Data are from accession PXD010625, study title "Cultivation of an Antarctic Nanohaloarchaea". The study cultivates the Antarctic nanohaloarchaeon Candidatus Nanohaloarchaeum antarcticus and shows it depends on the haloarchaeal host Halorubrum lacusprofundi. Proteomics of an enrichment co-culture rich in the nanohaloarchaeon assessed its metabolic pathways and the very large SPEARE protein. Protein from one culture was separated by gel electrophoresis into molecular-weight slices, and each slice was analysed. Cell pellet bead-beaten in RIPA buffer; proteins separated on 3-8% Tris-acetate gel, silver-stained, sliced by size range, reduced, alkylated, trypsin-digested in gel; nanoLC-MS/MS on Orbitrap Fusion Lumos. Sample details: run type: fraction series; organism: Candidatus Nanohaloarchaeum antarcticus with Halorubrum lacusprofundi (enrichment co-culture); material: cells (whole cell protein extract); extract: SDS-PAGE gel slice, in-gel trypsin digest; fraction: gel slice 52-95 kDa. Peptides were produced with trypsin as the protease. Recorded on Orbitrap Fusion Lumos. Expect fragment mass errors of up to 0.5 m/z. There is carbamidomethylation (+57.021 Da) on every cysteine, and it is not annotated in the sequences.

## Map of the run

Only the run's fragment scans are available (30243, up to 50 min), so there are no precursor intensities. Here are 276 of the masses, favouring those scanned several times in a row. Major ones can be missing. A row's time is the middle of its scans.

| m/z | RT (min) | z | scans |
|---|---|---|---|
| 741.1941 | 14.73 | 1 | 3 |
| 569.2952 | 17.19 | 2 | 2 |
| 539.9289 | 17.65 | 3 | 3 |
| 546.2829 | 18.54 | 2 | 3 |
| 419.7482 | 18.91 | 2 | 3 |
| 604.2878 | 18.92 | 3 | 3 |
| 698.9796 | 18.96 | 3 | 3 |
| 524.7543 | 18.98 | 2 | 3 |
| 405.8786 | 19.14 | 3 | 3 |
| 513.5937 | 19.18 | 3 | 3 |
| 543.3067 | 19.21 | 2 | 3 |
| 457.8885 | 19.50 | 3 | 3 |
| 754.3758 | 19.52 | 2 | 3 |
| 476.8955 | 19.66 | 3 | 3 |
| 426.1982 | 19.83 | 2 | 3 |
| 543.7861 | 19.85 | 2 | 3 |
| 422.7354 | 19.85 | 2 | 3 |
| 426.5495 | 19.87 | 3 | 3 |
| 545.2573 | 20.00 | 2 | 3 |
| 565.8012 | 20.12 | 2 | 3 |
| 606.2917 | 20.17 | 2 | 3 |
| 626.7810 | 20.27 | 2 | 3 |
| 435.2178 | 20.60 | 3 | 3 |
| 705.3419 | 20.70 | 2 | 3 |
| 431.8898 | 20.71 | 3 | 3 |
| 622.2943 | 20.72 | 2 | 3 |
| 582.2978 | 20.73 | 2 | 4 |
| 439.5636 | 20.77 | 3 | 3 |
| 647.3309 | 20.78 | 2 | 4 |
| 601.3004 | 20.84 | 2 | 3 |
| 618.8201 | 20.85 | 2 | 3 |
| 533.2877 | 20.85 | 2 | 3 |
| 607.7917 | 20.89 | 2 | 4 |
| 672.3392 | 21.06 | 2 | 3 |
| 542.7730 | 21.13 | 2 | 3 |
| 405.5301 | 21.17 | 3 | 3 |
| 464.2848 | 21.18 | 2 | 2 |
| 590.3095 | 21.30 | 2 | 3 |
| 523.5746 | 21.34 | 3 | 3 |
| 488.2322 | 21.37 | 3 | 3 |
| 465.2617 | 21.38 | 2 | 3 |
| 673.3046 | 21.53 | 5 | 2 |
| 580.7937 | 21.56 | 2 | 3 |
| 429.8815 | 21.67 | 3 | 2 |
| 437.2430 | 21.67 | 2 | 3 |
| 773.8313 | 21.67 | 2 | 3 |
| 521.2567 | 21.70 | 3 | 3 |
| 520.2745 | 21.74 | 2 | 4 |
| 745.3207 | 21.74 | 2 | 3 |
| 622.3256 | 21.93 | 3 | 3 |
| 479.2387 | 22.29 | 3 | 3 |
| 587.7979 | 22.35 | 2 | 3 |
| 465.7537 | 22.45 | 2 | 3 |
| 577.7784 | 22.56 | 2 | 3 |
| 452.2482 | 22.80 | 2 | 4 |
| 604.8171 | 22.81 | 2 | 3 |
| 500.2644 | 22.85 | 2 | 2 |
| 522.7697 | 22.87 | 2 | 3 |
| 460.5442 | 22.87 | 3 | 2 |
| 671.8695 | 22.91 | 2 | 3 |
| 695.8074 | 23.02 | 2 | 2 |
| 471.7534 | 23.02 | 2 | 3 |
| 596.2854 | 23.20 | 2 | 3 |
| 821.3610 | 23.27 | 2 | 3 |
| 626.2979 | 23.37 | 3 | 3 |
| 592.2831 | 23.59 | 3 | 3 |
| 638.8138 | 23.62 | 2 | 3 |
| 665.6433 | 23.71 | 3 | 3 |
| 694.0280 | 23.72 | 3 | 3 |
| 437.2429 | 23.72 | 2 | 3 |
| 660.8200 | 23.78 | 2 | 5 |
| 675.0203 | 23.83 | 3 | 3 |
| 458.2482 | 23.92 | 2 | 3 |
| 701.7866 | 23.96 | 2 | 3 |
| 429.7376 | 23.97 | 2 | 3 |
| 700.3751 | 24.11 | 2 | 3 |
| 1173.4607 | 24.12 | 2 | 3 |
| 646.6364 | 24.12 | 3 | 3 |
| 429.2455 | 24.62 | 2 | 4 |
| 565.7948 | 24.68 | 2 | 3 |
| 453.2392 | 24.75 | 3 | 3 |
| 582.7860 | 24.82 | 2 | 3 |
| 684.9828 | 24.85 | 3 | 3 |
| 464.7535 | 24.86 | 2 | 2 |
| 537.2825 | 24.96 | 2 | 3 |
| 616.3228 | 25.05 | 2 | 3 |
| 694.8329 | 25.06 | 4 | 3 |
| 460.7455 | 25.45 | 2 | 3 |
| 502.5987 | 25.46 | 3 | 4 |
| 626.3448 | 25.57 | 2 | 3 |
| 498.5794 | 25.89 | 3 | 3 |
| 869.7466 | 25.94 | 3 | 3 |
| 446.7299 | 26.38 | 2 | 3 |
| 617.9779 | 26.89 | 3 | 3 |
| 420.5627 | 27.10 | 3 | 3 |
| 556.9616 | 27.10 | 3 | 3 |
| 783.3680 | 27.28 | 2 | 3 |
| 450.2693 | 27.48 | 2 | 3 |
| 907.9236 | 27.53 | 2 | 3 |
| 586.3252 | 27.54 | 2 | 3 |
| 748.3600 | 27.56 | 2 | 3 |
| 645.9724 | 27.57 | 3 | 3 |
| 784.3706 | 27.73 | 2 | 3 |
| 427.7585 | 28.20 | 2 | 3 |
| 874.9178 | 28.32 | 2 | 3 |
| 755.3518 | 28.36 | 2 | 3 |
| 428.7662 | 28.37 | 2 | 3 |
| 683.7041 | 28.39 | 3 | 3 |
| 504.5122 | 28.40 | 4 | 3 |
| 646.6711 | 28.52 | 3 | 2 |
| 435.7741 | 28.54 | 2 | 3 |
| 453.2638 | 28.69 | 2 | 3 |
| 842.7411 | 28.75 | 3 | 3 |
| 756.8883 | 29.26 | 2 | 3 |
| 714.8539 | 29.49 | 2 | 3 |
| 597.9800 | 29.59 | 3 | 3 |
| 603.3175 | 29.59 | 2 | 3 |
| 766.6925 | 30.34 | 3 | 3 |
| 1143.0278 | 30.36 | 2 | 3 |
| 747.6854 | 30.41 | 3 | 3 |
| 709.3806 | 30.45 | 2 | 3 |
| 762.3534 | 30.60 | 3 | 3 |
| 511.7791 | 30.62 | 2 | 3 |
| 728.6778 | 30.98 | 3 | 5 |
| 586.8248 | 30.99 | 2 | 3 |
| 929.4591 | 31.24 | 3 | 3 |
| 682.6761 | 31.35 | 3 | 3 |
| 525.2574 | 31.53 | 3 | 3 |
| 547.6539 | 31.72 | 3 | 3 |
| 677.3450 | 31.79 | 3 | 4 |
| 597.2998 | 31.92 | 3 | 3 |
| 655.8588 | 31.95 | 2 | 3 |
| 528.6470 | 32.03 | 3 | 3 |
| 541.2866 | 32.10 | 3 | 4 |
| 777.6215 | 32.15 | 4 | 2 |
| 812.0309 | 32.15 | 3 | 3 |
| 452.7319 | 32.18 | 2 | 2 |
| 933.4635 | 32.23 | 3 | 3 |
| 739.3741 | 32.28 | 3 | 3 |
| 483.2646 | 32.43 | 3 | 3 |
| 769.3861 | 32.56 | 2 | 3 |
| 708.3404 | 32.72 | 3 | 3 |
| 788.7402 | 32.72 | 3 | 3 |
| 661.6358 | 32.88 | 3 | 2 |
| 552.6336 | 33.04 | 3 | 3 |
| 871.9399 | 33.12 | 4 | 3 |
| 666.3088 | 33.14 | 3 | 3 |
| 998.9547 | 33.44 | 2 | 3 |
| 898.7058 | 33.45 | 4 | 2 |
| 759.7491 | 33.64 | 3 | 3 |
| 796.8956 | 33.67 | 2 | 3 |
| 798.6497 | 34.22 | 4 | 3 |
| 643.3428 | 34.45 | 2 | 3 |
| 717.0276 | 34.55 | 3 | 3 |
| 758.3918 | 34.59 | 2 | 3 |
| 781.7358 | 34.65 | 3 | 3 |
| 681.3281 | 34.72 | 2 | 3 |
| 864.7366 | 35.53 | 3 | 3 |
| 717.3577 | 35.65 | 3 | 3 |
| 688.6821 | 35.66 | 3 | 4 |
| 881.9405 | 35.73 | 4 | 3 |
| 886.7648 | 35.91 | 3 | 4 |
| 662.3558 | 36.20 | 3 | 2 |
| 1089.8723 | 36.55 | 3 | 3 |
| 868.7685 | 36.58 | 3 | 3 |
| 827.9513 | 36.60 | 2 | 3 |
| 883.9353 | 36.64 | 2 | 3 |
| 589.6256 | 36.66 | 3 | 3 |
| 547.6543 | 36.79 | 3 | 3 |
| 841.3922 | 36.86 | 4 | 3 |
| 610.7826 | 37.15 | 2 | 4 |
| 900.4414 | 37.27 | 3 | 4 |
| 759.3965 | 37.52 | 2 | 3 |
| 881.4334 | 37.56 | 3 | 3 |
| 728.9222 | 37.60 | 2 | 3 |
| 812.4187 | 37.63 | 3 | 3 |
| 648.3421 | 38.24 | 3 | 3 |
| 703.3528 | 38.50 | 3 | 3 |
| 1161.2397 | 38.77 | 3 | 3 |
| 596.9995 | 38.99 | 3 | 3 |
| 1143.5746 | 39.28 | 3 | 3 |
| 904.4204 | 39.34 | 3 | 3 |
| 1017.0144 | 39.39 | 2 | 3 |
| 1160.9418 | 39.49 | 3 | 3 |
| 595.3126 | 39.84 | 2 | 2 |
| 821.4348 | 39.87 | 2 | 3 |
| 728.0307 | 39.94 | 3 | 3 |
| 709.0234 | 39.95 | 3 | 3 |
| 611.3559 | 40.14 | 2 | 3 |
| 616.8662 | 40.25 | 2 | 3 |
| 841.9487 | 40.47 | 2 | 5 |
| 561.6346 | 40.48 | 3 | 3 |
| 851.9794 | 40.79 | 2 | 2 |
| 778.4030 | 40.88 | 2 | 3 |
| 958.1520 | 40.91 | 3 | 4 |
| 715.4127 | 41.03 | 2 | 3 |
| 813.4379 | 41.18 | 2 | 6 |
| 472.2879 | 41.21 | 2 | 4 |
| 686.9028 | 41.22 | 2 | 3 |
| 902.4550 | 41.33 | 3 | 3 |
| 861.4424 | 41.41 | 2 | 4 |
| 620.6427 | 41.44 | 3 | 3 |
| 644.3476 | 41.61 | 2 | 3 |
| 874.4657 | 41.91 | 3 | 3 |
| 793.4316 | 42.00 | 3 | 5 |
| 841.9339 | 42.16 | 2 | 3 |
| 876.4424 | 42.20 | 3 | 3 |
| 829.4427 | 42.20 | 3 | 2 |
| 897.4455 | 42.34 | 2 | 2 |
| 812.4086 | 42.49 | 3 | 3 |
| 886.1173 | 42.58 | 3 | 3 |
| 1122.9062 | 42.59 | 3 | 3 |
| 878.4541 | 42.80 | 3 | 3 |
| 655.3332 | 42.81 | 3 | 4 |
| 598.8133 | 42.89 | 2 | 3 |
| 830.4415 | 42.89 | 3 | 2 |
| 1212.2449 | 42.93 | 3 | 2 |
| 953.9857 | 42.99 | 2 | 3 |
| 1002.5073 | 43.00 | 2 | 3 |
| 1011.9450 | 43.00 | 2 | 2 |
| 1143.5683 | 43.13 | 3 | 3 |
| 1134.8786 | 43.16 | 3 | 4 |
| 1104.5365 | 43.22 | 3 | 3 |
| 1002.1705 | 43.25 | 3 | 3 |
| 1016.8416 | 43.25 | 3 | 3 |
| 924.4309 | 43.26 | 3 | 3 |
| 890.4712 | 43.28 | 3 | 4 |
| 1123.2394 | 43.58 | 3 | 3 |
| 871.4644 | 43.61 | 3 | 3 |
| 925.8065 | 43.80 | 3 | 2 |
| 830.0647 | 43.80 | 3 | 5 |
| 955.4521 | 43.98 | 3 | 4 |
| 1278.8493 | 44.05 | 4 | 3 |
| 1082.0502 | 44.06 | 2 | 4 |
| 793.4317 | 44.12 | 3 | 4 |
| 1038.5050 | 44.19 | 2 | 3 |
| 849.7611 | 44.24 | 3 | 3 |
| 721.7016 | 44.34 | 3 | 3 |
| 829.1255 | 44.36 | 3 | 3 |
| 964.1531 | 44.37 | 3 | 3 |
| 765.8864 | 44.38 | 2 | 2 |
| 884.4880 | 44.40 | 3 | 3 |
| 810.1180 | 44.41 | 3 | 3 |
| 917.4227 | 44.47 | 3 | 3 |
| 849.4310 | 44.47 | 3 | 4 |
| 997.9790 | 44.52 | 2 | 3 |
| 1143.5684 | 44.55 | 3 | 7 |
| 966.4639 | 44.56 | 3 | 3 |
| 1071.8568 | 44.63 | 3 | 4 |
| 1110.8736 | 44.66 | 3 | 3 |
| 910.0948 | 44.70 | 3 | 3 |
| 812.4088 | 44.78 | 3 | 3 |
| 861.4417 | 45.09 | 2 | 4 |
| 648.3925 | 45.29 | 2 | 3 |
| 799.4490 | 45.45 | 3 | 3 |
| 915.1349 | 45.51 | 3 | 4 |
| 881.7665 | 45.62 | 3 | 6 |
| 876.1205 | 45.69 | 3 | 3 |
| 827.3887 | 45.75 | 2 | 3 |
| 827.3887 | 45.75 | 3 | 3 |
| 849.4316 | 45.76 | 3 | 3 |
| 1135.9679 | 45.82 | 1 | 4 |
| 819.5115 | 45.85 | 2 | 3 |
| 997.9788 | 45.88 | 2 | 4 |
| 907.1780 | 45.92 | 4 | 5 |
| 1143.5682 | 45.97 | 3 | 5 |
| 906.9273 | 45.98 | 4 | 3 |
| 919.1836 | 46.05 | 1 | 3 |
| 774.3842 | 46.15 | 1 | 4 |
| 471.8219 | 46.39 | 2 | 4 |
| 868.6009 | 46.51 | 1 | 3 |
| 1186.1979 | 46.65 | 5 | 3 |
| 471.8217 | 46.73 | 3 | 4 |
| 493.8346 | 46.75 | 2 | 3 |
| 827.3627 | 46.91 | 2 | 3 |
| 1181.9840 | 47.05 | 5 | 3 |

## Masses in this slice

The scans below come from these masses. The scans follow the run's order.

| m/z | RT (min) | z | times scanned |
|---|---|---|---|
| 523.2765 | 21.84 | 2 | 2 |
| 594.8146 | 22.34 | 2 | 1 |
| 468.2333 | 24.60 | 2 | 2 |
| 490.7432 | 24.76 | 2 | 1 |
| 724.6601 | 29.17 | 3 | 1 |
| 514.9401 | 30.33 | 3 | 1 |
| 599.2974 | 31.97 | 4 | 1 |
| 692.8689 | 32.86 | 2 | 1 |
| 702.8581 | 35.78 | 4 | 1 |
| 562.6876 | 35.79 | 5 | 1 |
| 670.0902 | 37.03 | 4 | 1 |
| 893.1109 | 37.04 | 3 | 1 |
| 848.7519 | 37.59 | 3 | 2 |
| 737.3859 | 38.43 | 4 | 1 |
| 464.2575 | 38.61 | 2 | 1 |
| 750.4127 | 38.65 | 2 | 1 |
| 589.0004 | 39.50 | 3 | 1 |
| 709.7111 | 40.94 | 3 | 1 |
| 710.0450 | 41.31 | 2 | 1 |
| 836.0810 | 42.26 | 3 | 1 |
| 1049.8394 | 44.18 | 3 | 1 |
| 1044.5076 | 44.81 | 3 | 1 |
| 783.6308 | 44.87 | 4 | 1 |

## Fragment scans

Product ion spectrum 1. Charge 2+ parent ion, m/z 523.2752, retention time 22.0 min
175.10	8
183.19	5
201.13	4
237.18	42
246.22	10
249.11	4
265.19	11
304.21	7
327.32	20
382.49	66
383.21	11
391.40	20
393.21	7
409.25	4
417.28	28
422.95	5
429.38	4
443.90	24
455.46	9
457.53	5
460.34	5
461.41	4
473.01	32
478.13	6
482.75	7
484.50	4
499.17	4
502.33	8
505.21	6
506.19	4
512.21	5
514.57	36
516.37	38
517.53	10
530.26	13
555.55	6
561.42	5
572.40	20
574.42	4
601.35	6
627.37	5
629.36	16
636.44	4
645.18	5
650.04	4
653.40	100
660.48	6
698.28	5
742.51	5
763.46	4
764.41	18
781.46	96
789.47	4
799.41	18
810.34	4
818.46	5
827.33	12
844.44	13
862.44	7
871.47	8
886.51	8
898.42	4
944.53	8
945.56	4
Leading candidate: TYQHVIER
ID confidence: confident, 99%
Alternative assignments: none found
Peak assignments: 175.10 -> y1, 237.18 -> a2, 265.19 -> b2, 304.21 -> y2, 327.32 -> y5^2, 382.49 -> y6-H2O^2, 391.40 -> y6^2, 393.21 -> b3, 417.28 -> y3, 473.01 -> y7^2, 512.21 -> b4-H2O, 514.57 -> parent-H2O^2, 516.37 -> y4, 517.53 -> y4+i, 530.26 -> b4, 601.35 -> a5, 629.36 -> b5, 636.44 -> y5-NH3, 653.40 -> y5, 742.51 -> b6, 763.46 -> y6-H2O, 764.41 -> y6-NH3, 781.46 -> y6, 871.47 -> b7, 944.53 -> y7, 945.56 -> y7+i

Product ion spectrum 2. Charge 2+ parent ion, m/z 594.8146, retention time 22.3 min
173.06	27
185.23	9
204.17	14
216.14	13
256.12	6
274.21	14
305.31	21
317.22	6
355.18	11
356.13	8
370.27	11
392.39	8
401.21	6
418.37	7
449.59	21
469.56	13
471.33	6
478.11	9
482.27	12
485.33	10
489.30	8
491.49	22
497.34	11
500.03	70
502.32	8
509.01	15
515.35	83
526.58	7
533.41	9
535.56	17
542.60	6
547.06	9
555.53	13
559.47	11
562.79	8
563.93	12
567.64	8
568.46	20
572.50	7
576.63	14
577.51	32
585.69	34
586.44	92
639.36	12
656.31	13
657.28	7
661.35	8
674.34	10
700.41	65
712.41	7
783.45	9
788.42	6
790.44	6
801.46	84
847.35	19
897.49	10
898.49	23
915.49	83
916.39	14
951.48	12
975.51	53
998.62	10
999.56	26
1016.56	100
Leading candidate: TATNTNAPLTGK
ID confidence: confident, 99%
Alternative assignments: none found
Peak assignments: 173.06 -> b2, 204.17 -> y2, 256.12 -> b3-H2O, 274.21 -> b3, 305.31 -> y3, 370.27 -> b4-H2O, 418.37 -> y4, 471.33 -> b5-H2O, 489.30 -> b5, 497.34 -> y5-H2O, 509.01 -> y10^2, 515.35 -> y5, 585.69 -> parent-H2O^2, 656.31 -> b7-H2O, 674.34 -> b7, 700.41 -> y7, 783.45 -> y8-H2O, 801.46 -> y8, 897.49 -> y9-H2O, 898.49 -> y9-NH3, 915.49 -> y9, 916.39 -> y9+i, 999.56 -> y10-NH3, 1016.56 -> y10

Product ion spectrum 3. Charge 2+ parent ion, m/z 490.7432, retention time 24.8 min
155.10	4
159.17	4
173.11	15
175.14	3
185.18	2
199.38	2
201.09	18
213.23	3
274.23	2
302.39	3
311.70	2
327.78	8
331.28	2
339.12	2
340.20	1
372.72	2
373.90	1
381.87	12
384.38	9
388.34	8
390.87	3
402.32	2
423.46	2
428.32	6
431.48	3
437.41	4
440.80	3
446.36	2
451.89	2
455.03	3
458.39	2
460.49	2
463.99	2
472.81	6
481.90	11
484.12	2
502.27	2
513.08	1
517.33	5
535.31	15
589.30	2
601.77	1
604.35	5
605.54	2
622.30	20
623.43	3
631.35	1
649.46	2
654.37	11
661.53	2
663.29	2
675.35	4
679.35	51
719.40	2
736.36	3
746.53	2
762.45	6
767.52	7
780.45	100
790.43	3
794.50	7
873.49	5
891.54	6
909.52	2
Leading candidate: AETGSFNVR
ID confidence: confident, 99%
Alternative assignments: none found
Peak assignments: 173.11 -> a2, 175.14 -> y1, 201.09 -> b2, 381.87 -> y7-H2O^2, 388.34 -> y3, 390.87 -> y7^2, 428.32 -> b5-H2O, 481.90 -> parent-H2O^2, 517.33 -> y4-H2O, 535.31 -> y4, 604.35 -> y5-H2O, 605.54 -> y5-H2O+i, 622.30 -> y5, 623.43 -> y5+i, 679.35 -> y6, 762.45 -> y7-H2O, 780.45 -> y7

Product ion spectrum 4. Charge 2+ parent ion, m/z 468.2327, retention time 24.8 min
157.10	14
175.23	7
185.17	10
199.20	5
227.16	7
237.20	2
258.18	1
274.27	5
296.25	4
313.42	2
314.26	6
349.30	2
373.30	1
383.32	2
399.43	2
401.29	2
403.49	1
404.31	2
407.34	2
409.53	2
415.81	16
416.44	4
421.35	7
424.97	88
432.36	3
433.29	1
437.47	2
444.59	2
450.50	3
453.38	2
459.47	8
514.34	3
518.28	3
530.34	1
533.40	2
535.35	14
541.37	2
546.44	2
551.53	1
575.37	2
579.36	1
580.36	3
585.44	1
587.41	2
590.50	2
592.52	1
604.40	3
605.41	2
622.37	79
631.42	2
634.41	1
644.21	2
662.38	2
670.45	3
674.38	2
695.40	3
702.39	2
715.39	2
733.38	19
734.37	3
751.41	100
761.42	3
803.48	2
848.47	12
Leading candidate: SPESNFVR
ID confidence: confident, 99%
Alternative assignments: none found
Peak assignments: 157.10 -> a2 or y1-H2O, 175.23 -> y1, 185.17 -> b2, 274.27 -> y2, 296.25 -> b3-H2O, 314.26 -> b3, 415.81 -> y7-H2O^2, 421.35 -> y3, 424.97 -> y7^2, 459.47 -> parent-H2O^2, 518.28 -> y4-NH3, 535.35 -> y4, 604.40 -> y5-H2O, 622.37 -> y5, 733.38 -> a7 or y6-H2O, 751.41 -> y6, 761.42 -> b7, 848.47 -> y7

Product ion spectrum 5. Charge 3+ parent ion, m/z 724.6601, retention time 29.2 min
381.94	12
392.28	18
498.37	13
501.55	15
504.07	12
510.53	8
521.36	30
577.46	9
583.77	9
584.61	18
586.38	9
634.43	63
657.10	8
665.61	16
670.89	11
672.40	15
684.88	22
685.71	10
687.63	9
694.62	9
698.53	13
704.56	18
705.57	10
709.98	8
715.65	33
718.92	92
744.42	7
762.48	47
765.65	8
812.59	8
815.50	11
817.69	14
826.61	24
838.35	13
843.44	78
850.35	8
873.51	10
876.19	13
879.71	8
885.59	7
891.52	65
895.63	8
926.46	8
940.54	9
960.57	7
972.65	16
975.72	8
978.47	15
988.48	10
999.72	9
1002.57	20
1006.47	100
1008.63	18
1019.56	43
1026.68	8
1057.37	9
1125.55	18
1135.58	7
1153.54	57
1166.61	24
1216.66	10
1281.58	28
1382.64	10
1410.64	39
Leading candidate: RPEDSEEYFQEKLEGCR
ID confidence: confident, 99%
Alternative assignments: none found
Peak assignments: 381.94 -> y6^2, 392.28 -> y3, 498.37 -> b4, 504.07 -> b8^2, 510.53 -> y8^2, 521.36 -> y4, 577.46 -> b9^2, 583.77 -> y9^2, 634.43 -> y5, 665.61 -> y10^2, 718.92 -> parent-H2O^3, 744.42 -> y6-H2O, 762.48 -> y6, 817.69 -> b13-H2O^2, 826.61 -> b13^2, 838.35 -> y13^2, 843.44 -> b7, 873.51 -> y7-H2O, 891.52 -> y7, 895.63 -> y14^2, 988.48 -> b8-H2O, 999.72 -> b16^2 or y16-H2O^2, 1002.57 -> y8-NH3, 1006.47 -> b8, 1008.63 -> y16^2, 1019.56 -> y8, 1135.58 -> b9-H2O, 1153.54 -> b9, 1166.61 -> y9, 1281.58 -> b10, 1410.64 -> b11

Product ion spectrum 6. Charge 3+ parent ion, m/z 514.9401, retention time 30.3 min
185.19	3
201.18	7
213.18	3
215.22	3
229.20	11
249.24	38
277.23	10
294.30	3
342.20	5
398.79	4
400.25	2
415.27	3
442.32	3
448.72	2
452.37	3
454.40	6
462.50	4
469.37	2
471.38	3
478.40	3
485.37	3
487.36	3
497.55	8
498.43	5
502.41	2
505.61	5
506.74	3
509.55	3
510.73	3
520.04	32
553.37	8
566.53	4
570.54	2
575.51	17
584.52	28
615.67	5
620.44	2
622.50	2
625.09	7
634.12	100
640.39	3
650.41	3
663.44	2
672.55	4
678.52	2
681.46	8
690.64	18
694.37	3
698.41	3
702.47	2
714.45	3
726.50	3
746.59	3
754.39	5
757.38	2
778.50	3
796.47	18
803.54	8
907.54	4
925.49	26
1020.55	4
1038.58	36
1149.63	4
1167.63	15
Leading candidate: YIVELEDKTGTFK
ID confidence: confident, 99%
Alternative assignments: none found
Peak assignments: 249.24 -> a2, 294.30 -> y2, 398.79 -> y7^2, 452.37 -> y4, 520.04 -> y9^2, 553.37 -> y5, 584.52 -> y10^2, 634.12 -> y11^2, 663.44 -> y6-H2O, 681.46 -> y6, 690.64 -> y12^2, 778.50 -> y7-H2O, 796.47 -> y7, 907.54 -> y8-H2O, 925.49 -> y8, 1020.55 -> y9-H2O, 1038.58 -> y9, 1149.63 -> y10-H2O, 1167.63 -> y10

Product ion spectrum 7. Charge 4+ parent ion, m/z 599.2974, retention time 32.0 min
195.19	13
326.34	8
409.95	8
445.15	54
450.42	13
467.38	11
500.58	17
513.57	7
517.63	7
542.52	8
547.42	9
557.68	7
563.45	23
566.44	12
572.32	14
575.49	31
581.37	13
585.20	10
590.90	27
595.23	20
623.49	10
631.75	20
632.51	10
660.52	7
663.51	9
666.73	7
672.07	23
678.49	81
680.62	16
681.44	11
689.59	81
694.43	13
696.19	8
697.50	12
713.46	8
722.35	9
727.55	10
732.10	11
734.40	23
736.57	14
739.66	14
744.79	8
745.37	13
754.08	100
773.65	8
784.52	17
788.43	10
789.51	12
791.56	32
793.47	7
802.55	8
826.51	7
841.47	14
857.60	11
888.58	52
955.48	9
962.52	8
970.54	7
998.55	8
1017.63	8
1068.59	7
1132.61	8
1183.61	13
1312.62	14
Leading candidate: GHNASTLHDTDLDEPIDLFKR
ID confidence: confident, 99%
Alternative assignments: none found
Peak assignments: 195.19 -> b2, 445.15 -> y7^2, 450.42 -> y3, 467.38 -> b9^2 or b5, 563.45 -> y4, 575.49 -> b11^2, 595.23 -> parent-H2O^4, 631.75 -> b12^2, 660.52 -> y5-H2O, 672.07 -> y11-H2O^2, 678.49 -> y5, 689.59 -> b13^2, 696.19 -> y18^3, 734.40 -> y19^3, 754.08 -> b14^2, 791.56 -> y6, 793.47 -> b15-H2O^2, 802.55 -> b15^2, 857.60 -> y14^2, 888.58 -> y7, 1017.63 -> y8

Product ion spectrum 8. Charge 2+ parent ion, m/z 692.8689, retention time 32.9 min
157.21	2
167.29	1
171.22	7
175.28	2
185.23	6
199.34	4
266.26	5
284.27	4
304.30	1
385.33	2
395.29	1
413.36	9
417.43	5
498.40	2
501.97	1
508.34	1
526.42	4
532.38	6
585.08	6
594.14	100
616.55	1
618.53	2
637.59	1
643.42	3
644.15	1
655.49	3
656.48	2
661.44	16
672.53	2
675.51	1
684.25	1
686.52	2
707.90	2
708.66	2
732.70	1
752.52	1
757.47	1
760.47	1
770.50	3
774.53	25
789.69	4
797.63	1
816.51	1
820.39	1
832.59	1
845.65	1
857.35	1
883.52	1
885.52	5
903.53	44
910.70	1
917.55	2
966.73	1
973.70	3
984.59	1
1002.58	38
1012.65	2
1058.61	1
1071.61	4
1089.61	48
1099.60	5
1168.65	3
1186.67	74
Leading candidate: VVPSVELEDIER
ID confidence: confident, 99%
Alternative assignments: none found
Peak assignments: 157.21 -> y1-H2O, 171.22 -> a2, 199.34 -> b2, 304.30 -> y2, 417.43 -> y3, 532.38 -> y4, 585.08 -> y10-H2O^2, 594.14 -> y10^2, 661.44 -> y5, 774.53 -> y6, 885.52 -> y7-H2O, 903.53 -> y7, 1002.58 -> y8, 1071.61 -> y9-H2O, 1089.61 -> y9, 1168.65 -> y10-H2O, 1186.67 -> y10

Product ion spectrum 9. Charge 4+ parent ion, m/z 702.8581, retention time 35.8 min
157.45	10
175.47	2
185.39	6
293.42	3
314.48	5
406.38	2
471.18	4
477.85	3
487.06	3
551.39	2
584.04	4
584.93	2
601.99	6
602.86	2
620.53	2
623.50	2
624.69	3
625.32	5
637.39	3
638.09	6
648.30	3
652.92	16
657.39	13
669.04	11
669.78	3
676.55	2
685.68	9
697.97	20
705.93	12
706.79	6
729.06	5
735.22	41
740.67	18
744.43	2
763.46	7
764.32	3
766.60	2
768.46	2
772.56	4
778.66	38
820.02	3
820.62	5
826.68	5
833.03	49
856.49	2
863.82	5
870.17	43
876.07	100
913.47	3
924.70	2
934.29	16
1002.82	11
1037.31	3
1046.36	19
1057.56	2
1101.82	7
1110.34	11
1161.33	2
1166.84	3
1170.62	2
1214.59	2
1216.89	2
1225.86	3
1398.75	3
Leading candidate: AIEYIQSHDLLDHATEVGAWIRDR
ID confidence: confident, 99%
Alternative assignments: none found
Peak assignments: 487.06 -> y8^2, 551.39 -> y9^2, 601.99 -> y10^2, 637.39 -> y11^2, 669.04 -> y17^3, 697.97 -> y18^3, 705.93 -> y12^2, 740.67 -> y19^3, 763.46 -> y13^2, 820.02 -> y14^2, 856.49 -> y7-NH3, 934.29 -> y16^2, 1002.82 -> y17^2, 1046.36 -> y18^2, 1057.56 -> b9, 1110.34 -> y19^2, 1166.84 -> y20^2, 1170.62 -> b10, 1398.75 -> b12

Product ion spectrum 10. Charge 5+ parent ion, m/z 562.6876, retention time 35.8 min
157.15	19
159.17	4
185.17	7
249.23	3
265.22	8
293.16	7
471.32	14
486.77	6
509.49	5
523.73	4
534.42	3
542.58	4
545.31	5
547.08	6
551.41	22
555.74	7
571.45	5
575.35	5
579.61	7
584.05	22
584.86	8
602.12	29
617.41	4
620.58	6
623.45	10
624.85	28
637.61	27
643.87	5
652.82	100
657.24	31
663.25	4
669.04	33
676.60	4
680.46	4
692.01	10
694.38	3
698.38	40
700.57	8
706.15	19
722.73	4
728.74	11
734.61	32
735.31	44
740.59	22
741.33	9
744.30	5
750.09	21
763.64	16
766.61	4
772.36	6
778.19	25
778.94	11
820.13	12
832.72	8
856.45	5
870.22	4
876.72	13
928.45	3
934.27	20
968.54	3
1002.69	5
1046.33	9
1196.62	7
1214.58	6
Leading candidate: AIEYIQSHDLLDHATEVGAWIRDR selected as M+1
ID confidence: confident, 99%
Alternative assignments: none found
Peak assignments: 157.15 -> a2 or y1-H2O, 159.17 -> imm(W), 185.17 -> b2, 486.77 -> y8^2, 547.08 -> y14^3, 551.41 -> y9^2, 602.12 -> y10^2, 637.61 -> y11^2, 669.04 -> y17^3, 706.15 -> y12^2, 734.61 -> y19-H2O^3, 740.59 -> y19^3, 763.64 -> y13^2, 778.19 -> y20^3, 820.13 -> y14^2, 832.72 -> y21^3, 856.45 -> y7-NH3, 876.72 -> y15^2, 934.27 -> y16^2, 968.54 -> b17^2, 1002.69 -> y17^2, 1046.33 -> y18^2

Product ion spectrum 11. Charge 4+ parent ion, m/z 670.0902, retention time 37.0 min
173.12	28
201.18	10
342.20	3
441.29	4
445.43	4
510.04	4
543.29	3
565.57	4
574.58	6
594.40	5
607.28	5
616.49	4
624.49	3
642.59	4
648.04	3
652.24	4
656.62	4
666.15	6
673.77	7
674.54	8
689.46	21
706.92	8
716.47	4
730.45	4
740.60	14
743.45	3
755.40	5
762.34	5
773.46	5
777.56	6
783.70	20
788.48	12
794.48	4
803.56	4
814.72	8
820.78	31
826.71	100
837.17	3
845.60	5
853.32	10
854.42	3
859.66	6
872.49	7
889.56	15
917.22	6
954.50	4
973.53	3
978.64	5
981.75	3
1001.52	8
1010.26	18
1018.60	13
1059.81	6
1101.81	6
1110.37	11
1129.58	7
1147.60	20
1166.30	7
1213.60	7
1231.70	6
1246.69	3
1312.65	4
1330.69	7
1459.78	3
Leading candidate: TVEETVGEKVEETVEETVGEKVEK
ID confidence: confident, 99%
Alternative assignments: none found
Peak assignments: 173.12 -> a2, 201.18 -> b2, 441.29 -> b4-H2O, 445.43 -> y8^2, 674.54 -> y12^2, 689.46 -> y6, 706.92 -> y19^3, 740.60 -> y20^3, 783.70 -> y21^3, 788.48 -> y7, 794.48 -> y14-H2O^2, 803.56 -> y14^2, 820.78 -> y22-H2O^3 or y22-NH3^3, 826.71 -> y22^3, 853.32 -> y15^2, 872.49 -> y8-NH3, 889.56 -> y8, 917.22 -> y16^2, 973.53 -> b9, 981.75 -> y17^2, 1010.26 -> y18^2, 1018.60 -> y9, 1059.81 -> y19^2, 1110.37 -> y20^2, 1129.58 -> y10-H2O, 1147.60 -> y10, 1246.69 -> y11, 1312.65 -> b12-H2O, 1330.69 -> b12, 1459.78 -> y13-NH3

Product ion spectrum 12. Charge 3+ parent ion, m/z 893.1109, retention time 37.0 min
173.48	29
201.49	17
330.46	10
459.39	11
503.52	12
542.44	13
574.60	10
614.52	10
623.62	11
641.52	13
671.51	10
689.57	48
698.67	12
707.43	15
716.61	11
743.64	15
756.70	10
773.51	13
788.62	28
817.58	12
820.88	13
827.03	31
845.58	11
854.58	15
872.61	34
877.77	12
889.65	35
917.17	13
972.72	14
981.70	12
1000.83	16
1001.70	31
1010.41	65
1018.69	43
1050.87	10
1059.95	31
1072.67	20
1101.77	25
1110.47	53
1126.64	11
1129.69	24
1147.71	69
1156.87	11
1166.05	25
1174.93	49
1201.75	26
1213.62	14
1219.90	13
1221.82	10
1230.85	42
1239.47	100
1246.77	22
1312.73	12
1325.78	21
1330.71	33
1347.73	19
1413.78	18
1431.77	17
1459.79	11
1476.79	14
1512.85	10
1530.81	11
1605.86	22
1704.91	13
The same neutral mass as scan 11, at another charge and at about the same time. The peaks in common include that scan's y9, y10, y11, y16^2, y17^2, y18^2, y19^2 and y20^2.
Leading candidate: TVEETVGEKVEETVEETVGEKVEK
ID confidence: confident, 99%
Alternative assignments: none found
Peak assignments: 330.46 -> b6^2 or b3, 459.39 -> b4, 503.52 -> y4, 542.44 -> b5-H2O, 574.60 -> y10^2, 614.52 -> y5-H2O, 641.52 -> b6-H2O, 671.51 -> y6-H2O, 689.57 -> y6, 716.61 -> b13^2 or b7, 788.62 -> y7, 845.58 -> b8, 872.61 -> y8-NH3, 889.65 -> y8, 917.17 -> y16^2, 972.72 -> y17-H2O^2, 981.70 -> y17^2, 1010.41 -> y18^2, 1018.69 -> y9, 1050.87 -> y19-H2O^2, 1059.95 -> y19^2, 1072.67 -> b10, 1110.47 -> y20^2, 1129.69 -> y10-H2O, 1147.71 -> y10, 1174.93 -> y21^2, 1201.75 -> b11 or b22^2, 1239.47 -> y22^2, 1246.77 -> y11, 1312.73 -> b12-H2O, 1330.71 -> b12, 1347.73 -> y12, 1413.78 -> b13-H2O, 1431.77 -> b13, 1459.79 -> y13-NH3, 1476.79 -> y13, 1512.85 -> b14-H2O, 1530.81 -> b14, 1605.86 -> y14, 1704.91 -> y15

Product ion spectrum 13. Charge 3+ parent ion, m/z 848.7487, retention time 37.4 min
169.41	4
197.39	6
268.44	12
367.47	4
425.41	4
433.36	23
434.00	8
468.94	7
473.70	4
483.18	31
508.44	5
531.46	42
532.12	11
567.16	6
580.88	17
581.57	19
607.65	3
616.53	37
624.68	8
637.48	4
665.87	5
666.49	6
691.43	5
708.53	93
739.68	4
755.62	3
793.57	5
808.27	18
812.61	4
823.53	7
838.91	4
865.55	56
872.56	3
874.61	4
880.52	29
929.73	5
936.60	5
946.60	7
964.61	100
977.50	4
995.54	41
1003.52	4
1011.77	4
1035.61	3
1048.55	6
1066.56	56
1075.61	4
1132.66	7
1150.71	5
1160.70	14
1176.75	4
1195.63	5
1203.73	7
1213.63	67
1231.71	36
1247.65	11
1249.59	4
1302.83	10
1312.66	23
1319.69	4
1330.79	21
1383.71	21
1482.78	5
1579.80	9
Leading candidate: RVHDELDVPVAVFADGDPWSYR selected as M+1
ID confidence: confident, 99%
Alternative assignments: none found
Peak assignments: 197.39 -> b3^2, 425.41 -> y3, 433.36 -> b7^2, 483.18 -> b8^2, 508.44 -> b4, 531.46 -> b9^2, 580.88 -> b10^2, 616.53 -> b11^2, 637.48 -> b5, 665.87 -> b12^2, 691.43 -> y5-NH3, 708.53 -> y5, 739.68 -> b13^2, 865.55 -> b7, 880.52 -> y7, 936.60 -> a8, 946.60 -> b8-H2O, 964.61 -> b8, 977.50 -> y8-H2O, 995.54 -> y8, 1048.55 -> y9-H2O, 1066.56 -> y9, 1132.66 -> a10, 1160.70 -> b10, 1195.63 -> y10-H2O, 1213.63 -> y10, 1231.71 -> b11, 1302.83 -> a12, 1312.66 -> y11, 1330.79 -> b12, 1383.71 -> y12, 1482.78 -> y13, 1579.80 -> y14

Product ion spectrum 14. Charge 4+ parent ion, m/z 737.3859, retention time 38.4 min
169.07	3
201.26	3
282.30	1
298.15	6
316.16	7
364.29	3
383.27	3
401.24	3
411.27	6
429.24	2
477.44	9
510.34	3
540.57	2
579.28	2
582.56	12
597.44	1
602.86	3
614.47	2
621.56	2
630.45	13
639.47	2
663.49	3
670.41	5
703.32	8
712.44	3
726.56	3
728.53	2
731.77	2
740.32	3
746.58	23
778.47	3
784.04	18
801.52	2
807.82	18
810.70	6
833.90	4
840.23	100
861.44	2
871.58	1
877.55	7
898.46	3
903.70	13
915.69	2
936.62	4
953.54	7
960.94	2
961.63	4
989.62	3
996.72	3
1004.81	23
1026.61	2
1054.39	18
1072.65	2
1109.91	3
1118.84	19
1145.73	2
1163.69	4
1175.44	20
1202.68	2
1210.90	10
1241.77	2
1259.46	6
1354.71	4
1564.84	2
Leading candidate: EADLPALEVSDWKSQ(deam)IPIPELPDARR
ID confidence: likely, 70%
Alternative assignments: none found
Peak assignments: 201.26 -> b2, 298.15 -> b3-H2O, 316.16 -> b3, 364.29 -> y6^2, 401.24 -> a4, 411.27 -> b4-H2O, 429.24 -> b4, 477.44 -> y8^2, 582.56 -> y10^2, 614.47 -> y5, 746.58 -> y19^3, 784.04 -> y20^3, 807.82 -> y21^3, 840.23 -> y22^3, 903.70 -> y15^2, 936.62 -> y8-NH3, 953.54 -> y8, 961.63 -> y16^2, 1004.81 -> y17^2, 1054.39 -> y18^2, 1118.84 -> y19^2, 1163.69 -> y10, 1175.44 -> y20^2, 1210.90 -> y21^2

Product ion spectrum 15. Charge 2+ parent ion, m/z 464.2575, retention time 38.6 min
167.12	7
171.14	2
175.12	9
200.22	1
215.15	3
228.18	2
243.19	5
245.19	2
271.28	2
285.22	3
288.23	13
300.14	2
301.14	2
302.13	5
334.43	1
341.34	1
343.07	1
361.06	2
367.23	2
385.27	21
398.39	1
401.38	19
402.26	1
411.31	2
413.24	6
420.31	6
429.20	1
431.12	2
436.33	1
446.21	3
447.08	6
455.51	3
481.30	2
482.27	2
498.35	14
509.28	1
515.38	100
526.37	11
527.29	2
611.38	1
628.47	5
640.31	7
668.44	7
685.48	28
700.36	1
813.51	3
Leading candidate: (pyro)-QMGINLLR
ID confidence: confident, 99%
Alternative assignments: none found
Peak assignments: 175.12 -> y1, 215.15 -> a2, 243.19 -> b2, 271.28 -> y2-NH3, 288.23 -> y2, 300.14 -> b3, 385.27 -> a4, 401.38 -> y3, 402.26 -> y3+i, 413.24 -> b4, 498.35 -> y4-NH3, 515.38 -> y4, 527.29 -> b5, 628.47 -> y5, 640.31 -> b6, 668.44 -> y6-NH3, 685.48 -> y6

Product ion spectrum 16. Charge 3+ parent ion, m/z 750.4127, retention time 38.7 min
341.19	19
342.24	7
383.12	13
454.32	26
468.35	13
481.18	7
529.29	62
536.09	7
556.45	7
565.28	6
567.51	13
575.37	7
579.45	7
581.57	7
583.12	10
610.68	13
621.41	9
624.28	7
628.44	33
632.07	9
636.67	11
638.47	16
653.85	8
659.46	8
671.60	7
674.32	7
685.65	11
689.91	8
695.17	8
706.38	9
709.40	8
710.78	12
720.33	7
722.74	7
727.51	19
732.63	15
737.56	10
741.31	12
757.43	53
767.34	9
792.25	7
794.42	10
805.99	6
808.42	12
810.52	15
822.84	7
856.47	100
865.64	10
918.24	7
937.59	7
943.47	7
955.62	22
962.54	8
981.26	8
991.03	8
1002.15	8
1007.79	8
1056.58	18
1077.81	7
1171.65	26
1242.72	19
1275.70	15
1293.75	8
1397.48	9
Leading candidate: VIQLLAGDPVADTVVEVPGAER selected as M+1
ID confidence: confident, 99%
Alternative assignments: none found
Peak assignments: 341.19 -> b3, 454.32 -> b4, 529.29 -> y5, 567.51 -> b5, 621.41 -> b6-NH3, 628.44 -> y6, 638.47 -> b6, 671.60 -> y13^2, 737.56 -> b15-H2O^2, 757.43 -> y7, 805.99 -> y16^2, 810.52 -> b8, 856.47 -> y8, 955.62 -> y9, 1056.58 -> y10, 1077.81 -> b11, 1171.65 -> y11, 1242.72 -> y12, 1275.70 -> b13-H2O, 1293.75 -> b13

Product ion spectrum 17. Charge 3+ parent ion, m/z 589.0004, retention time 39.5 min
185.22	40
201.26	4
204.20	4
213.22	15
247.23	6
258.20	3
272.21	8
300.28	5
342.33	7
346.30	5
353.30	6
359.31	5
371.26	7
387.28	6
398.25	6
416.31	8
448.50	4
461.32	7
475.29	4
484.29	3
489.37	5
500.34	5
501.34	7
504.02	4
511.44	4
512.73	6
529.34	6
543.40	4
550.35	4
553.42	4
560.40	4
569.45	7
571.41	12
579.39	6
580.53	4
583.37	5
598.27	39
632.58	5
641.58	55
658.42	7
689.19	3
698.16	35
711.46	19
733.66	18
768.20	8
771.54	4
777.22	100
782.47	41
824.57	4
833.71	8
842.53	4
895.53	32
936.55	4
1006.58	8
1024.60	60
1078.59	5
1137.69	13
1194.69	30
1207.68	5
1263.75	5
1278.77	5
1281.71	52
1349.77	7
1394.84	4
Leading candidate: VISAISGIEIALHDAAGK
ID confidence: confident, 99%
Alternative assignments: none found
Peak assignments: 185.22 -> a2, 204.20 -> y2, 213.22 -> b2, 258.20 -> y3-NH3, 272.21 -> a3, 300.28 -> b3, 346.30 -> y4, 353.30 -> b4-H2O, 371.26 -> b4, 448.50 -> y9^2, 461.32 -> y5, 484.29 -> b5, 543.40 -> a6, 553.42 -> b6-H2O, 560.40 -> y11-H2O^2, 569.45 -> y11^2, 571.41 -> b6, 598.27 -> y6, 641.58 -> y13^2, 698.16 -> y14^2, 711.46 -> y7, 733.66 -> y15^2, 768.20 -> y16-H2O^2, 777.22 -> y16^2, 782.47 -> y8, 833.71 -> y17^2, 895.53 -> y9, 1006.58 -> y10-H2O, 1024.60 -> y10, 1137.69 -> y11, 1194.69 -> y12, 1263.75 -> y13-H2O, 1281.71 -> y13, 1394.84 -> y14

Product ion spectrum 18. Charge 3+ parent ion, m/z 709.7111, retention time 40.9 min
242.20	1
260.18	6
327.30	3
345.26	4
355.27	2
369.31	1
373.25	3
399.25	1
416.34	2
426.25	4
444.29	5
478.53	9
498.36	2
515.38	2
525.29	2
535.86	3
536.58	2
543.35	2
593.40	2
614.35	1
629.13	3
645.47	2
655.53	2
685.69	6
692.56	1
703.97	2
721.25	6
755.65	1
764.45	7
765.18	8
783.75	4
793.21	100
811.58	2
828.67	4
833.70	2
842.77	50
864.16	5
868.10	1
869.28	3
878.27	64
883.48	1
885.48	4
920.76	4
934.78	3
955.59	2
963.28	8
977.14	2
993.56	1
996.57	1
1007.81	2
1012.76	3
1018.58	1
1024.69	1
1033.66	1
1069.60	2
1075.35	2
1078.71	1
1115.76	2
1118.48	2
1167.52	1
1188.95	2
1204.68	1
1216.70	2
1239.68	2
Leading candidate: SDGLAVGSALADDLRAVFPPR
ID confidence: confident, 99%
Alternative assignments: none found
Peak assignments: 260.18 -> b3, 345.26 -> a4, 373.25 -> b4, 426.25 -> b5-H2O, 444.29 -> b5, 478.53 -> y8^2, 515.38 -> a6, 535.86 -> y9^2, 593.40 -> y10^2, 629.13 -> y11^2, 685.69 -> y12^2, 764.45 -> y14^2, 793.21 -> y15^2, 833.70 -> y16-H2O^2, 842.77 -> y16^2 or y7, 878.27 -> y17^2, 934.78 -> y18^2, 963.28 -> y19^2, 977.14 -> b20^2

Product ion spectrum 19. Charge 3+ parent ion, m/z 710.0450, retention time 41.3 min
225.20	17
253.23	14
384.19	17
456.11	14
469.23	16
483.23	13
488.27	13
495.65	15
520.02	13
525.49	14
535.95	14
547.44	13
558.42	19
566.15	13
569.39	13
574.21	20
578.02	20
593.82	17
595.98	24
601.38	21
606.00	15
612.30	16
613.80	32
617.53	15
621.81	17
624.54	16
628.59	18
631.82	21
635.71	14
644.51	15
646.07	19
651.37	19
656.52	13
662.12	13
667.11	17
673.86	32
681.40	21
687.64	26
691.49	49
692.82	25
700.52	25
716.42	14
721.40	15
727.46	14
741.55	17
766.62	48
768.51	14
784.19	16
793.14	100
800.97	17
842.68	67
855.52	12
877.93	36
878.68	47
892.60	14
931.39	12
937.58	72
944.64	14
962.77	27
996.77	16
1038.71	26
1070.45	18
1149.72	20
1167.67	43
Leading candidate: unassigned

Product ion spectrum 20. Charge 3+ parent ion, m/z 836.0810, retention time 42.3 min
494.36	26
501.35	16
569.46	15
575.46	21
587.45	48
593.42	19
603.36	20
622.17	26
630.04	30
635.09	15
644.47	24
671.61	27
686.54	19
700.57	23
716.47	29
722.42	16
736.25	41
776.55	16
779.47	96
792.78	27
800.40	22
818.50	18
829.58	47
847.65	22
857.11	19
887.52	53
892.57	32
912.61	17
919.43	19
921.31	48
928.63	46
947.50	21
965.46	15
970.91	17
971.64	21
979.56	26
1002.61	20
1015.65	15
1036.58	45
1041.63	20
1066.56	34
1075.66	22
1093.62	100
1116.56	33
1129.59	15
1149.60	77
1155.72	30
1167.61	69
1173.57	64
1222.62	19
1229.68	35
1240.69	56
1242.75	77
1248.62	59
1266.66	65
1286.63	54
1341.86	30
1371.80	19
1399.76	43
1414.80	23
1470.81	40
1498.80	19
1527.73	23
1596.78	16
Leading candidate: TTFVFAHDFTVFGGSLGEVFAEK
ID confidence: confident, 99%
Alternative assignments: none found
Peak assignments: 494.36 -> y4, 575.46 -> y5-H2O or b10-H2O^2, 593.42 -> y5, 722.42 -> y6, 736.25 -> b13^2, 779.47 -> y7, 892.57 -> y8, 919.43 -> b8, 979.56 -> y9, 1036.58 -> y10, 1066.56 -> b9, 1093.62 -> y11, 1149.60 -> b10-H2O, 1167.61 -> b10, 1240.69 -> y12, 1266.66 -> b11, 1470.81 -> b13, 1527.73 -> b14, 1596.78 -> b15-H2O

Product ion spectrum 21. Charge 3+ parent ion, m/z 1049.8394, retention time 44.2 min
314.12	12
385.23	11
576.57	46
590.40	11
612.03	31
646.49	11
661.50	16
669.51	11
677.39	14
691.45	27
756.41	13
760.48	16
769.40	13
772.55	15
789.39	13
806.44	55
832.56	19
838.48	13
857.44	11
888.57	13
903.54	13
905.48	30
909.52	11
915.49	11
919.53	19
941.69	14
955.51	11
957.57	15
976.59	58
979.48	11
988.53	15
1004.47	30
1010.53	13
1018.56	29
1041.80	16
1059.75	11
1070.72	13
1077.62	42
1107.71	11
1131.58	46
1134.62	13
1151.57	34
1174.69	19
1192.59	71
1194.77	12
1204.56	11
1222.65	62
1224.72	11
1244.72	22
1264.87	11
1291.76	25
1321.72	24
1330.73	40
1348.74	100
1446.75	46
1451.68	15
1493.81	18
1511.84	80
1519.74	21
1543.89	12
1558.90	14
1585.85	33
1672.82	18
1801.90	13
Leading candidate: AGNAAYEEVVM(ox)AVESVYGVDTGIDTTQITK
ID confidence: confident, 99%
Alternative assignments: none found
Peak assignments: 314.12 -> b4, 385.23 -> b5, 576.57 -> b11^2, 590.40 -> y5, 612.03 -> b12^2, 646.49 -> y12^2, 661.50 -> b13^2, 677.39 -> b7, 691.45 -> y6, 756.41 -> y14^2, 760.48 -> b15-H2O^2, 769.40 -> b15^2, 789.39 -> b8-NH3 or y7-NH3, 806.44 -> y7, 905.48 -> b9, 919.53 -> y8, 976.59 -> y9, 1004.47 -> b10, 1077.62 -> y10, 1134.62 -> b11-NH3, 1151.57 -> b11, 1174.69 -> y11-H2O, 1192.59 -> y11, 1204.56 -> b12-H2O, 1222.65 -> b12, 1291.76 -> y12, 1321.72 -> b13, 1348.74 -> y13, 1493.81 -> y14-H2O, 1511.84 -> y14, 1519.74 -> b15-H2O

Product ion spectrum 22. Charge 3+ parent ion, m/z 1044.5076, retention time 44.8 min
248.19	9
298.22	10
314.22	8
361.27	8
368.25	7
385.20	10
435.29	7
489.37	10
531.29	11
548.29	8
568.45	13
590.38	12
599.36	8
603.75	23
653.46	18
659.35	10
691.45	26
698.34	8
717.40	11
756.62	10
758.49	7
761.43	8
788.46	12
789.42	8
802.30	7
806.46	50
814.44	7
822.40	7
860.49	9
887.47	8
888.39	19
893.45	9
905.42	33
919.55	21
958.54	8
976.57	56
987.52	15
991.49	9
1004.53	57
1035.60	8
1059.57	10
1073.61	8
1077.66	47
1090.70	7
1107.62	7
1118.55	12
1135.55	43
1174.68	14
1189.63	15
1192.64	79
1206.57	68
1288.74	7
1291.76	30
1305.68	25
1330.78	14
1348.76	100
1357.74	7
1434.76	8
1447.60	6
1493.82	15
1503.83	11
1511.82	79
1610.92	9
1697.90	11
Relative to scan 21, this peptide measures about 16.00 Da lighter. The peaks in common include scan 21's y8, y9, y10, y11, y12, y13, y14 and y14^2. Shifted by that mass, divided by the ion's charge: that scan's b11 to 1135.55, b11^2 to 568.45, b12 to 1206.57, b13 to 1305.68, b13^2 to 653.46.
Leading candidate: AGNAAYEEVVMAVESVYGVDTGIDTTQITK
ID confidence: confident, 99%
Alternative assignments: none found
Peak assignments: 248.19 -> y2, 314.22 -> b4, 361.27 -> y3, 368.25 -> b5-NH3, 385.20 -> b5, 489.37 -> y4, 531.29 -> b6-NH3, 548.29 -> b6, 568.45 -> b11^2, 590.38 -> y5, 653.46 -> b13^2, 659.35 -> b7-H2O, 691.45 -> y6, 756.62 -> y14^2, 761.43 -> b15^2, 788.46 -> y7-H2O or b8-H2O, 806.46 -> y7, 887.47 -> b9-H2O, 888.39 -> b9-NH3, 905.42 -> b9, 919.55 -> y8, 958.54 -> y9-H2O, 976.57 -> y9, 987.52 -> b10-NH3, 1004.53 -> b10, 1059.57 -> y10-H2O, 1077.66 -> y10, 1118.55 -> b11-NH3, 1135.55 -> b11, 1174.68 -> y11-H2O, 1189.63 -> b12-NH3, 1192.64 -> y11, 1206.57 -> b12, 1288.74 -> b13-NH3, 1291.76 -> y12, 1305.68 -> b13, 1330.78 -> y13-H2O, 1348.76 -> y13, 1434.76 -> b14, 1503.83 -> b15-H2O, 1511.82 -> y14, 1610.92 -> y15, 1697.90 -> y16

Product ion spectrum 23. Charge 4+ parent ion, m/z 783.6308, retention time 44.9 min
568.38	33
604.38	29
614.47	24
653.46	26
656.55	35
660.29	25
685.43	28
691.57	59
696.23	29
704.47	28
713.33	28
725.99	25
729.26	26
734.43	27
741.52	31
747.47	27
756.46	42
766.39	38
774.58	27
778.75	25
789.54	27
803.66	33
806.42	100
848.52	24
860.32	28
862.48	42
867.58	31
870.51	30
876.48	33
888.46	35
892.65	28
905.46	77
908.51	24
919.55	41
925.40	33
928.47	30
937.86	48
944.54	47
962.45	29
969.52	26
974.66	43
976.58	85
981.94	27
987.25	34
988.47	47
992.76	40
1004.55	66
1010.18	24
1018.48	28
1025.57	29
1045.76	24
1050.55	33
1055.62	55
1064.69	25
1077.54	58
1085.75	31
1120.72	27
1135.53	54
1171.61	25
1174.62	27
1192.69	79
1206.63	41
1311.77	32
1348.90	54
Same neutral mass as scan 22, in a different charge state and at about the same time. Recurring here: scan 22's b11, b12, y6, y8, y9, y10, y11 and y13.
Leading candidate: AGNAAYEEVVMAVESVYGVDTGIDTTQITK
ID confidence: probable, 90%
Alternative assignments: none found
Peak assignments: 660.29 -> b7-NH3, 691.57 -> y6, 806.42 -> b8 or y7, 892.65 -> b17^2, 905.46 -> b9, 919.55 -> y8, 976.58 -> y9, 1004.55 -> b10, 1064.69 -> y20^2, 1077.54 -> y10, 1135.53 -> b11, 1174.62 -> y11-H2O, 1192.69 -> y11, 1206.63 -> b12, 1348.90 -> y13

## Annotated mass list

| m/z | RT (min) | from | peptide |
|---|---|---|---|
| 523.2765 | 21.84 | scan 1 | TYQHVIER |
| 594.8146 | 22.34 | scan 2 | TATNTNAPLTGK |
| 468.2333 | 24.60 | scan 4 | SPESNFVR |
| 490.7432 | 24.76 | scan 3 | AETGSFNVR |
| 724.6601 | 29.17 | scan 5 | RPEDSEEYFQEKLEGCR |
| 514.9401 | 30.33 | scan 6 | YIVELEDKTGTFK |
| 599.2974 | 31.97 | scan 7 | GHNASTLHDTDLDEPIDLFKR |
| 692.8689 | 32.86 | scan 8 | VVPSVELEDIER |
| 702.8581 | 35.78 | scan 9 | AIEYIQSHDLLDHATEVGAWIRDR |
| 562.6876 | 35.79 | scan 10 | AIEYIQSHDLLDHATEVGAWIRDR selected as M+1 |
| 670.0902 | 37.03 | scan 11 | TVEETVGEKVEETVEETVGEKVEK |
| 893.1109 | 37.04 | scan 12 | TVEETVGEKVEETVEETVGEKVEK |
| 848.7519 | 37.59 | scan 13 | RVHDELDVPVAVFADGDPWSYR selected as M+1 |
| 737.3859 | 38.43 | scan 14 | EADLPALEVSDWKSQ(deam)IPIPELPDARR (uncertain) |
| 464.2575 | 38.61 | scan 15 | (pyro)-QMGINLLR |
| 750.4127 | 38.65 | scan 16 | VIQLLAGDPVADTVVEVPGAER selected as M+1 |
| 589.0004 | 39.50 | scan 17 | VISAISGIEIALHDAAGK |
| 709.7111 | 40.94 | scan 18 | SDGLAVGSALADDLRAVFPPR |
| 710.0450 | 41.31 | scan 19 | not assigned |
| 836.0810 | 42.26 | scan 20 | TTFVFAHDFTVFGGSLGEVFAEK |
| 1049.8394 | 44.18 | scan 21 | AGNAAYEEVVM(ox)AVESVYGVDTGIDTTQITK |
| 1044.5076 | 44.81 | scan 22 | AGNAAYEEVVMAVESVYGVDTGIDTTQITK |
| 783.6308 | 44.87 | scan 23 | AGNAAYEEVVMAVESVYGVDTGIDTTQITK |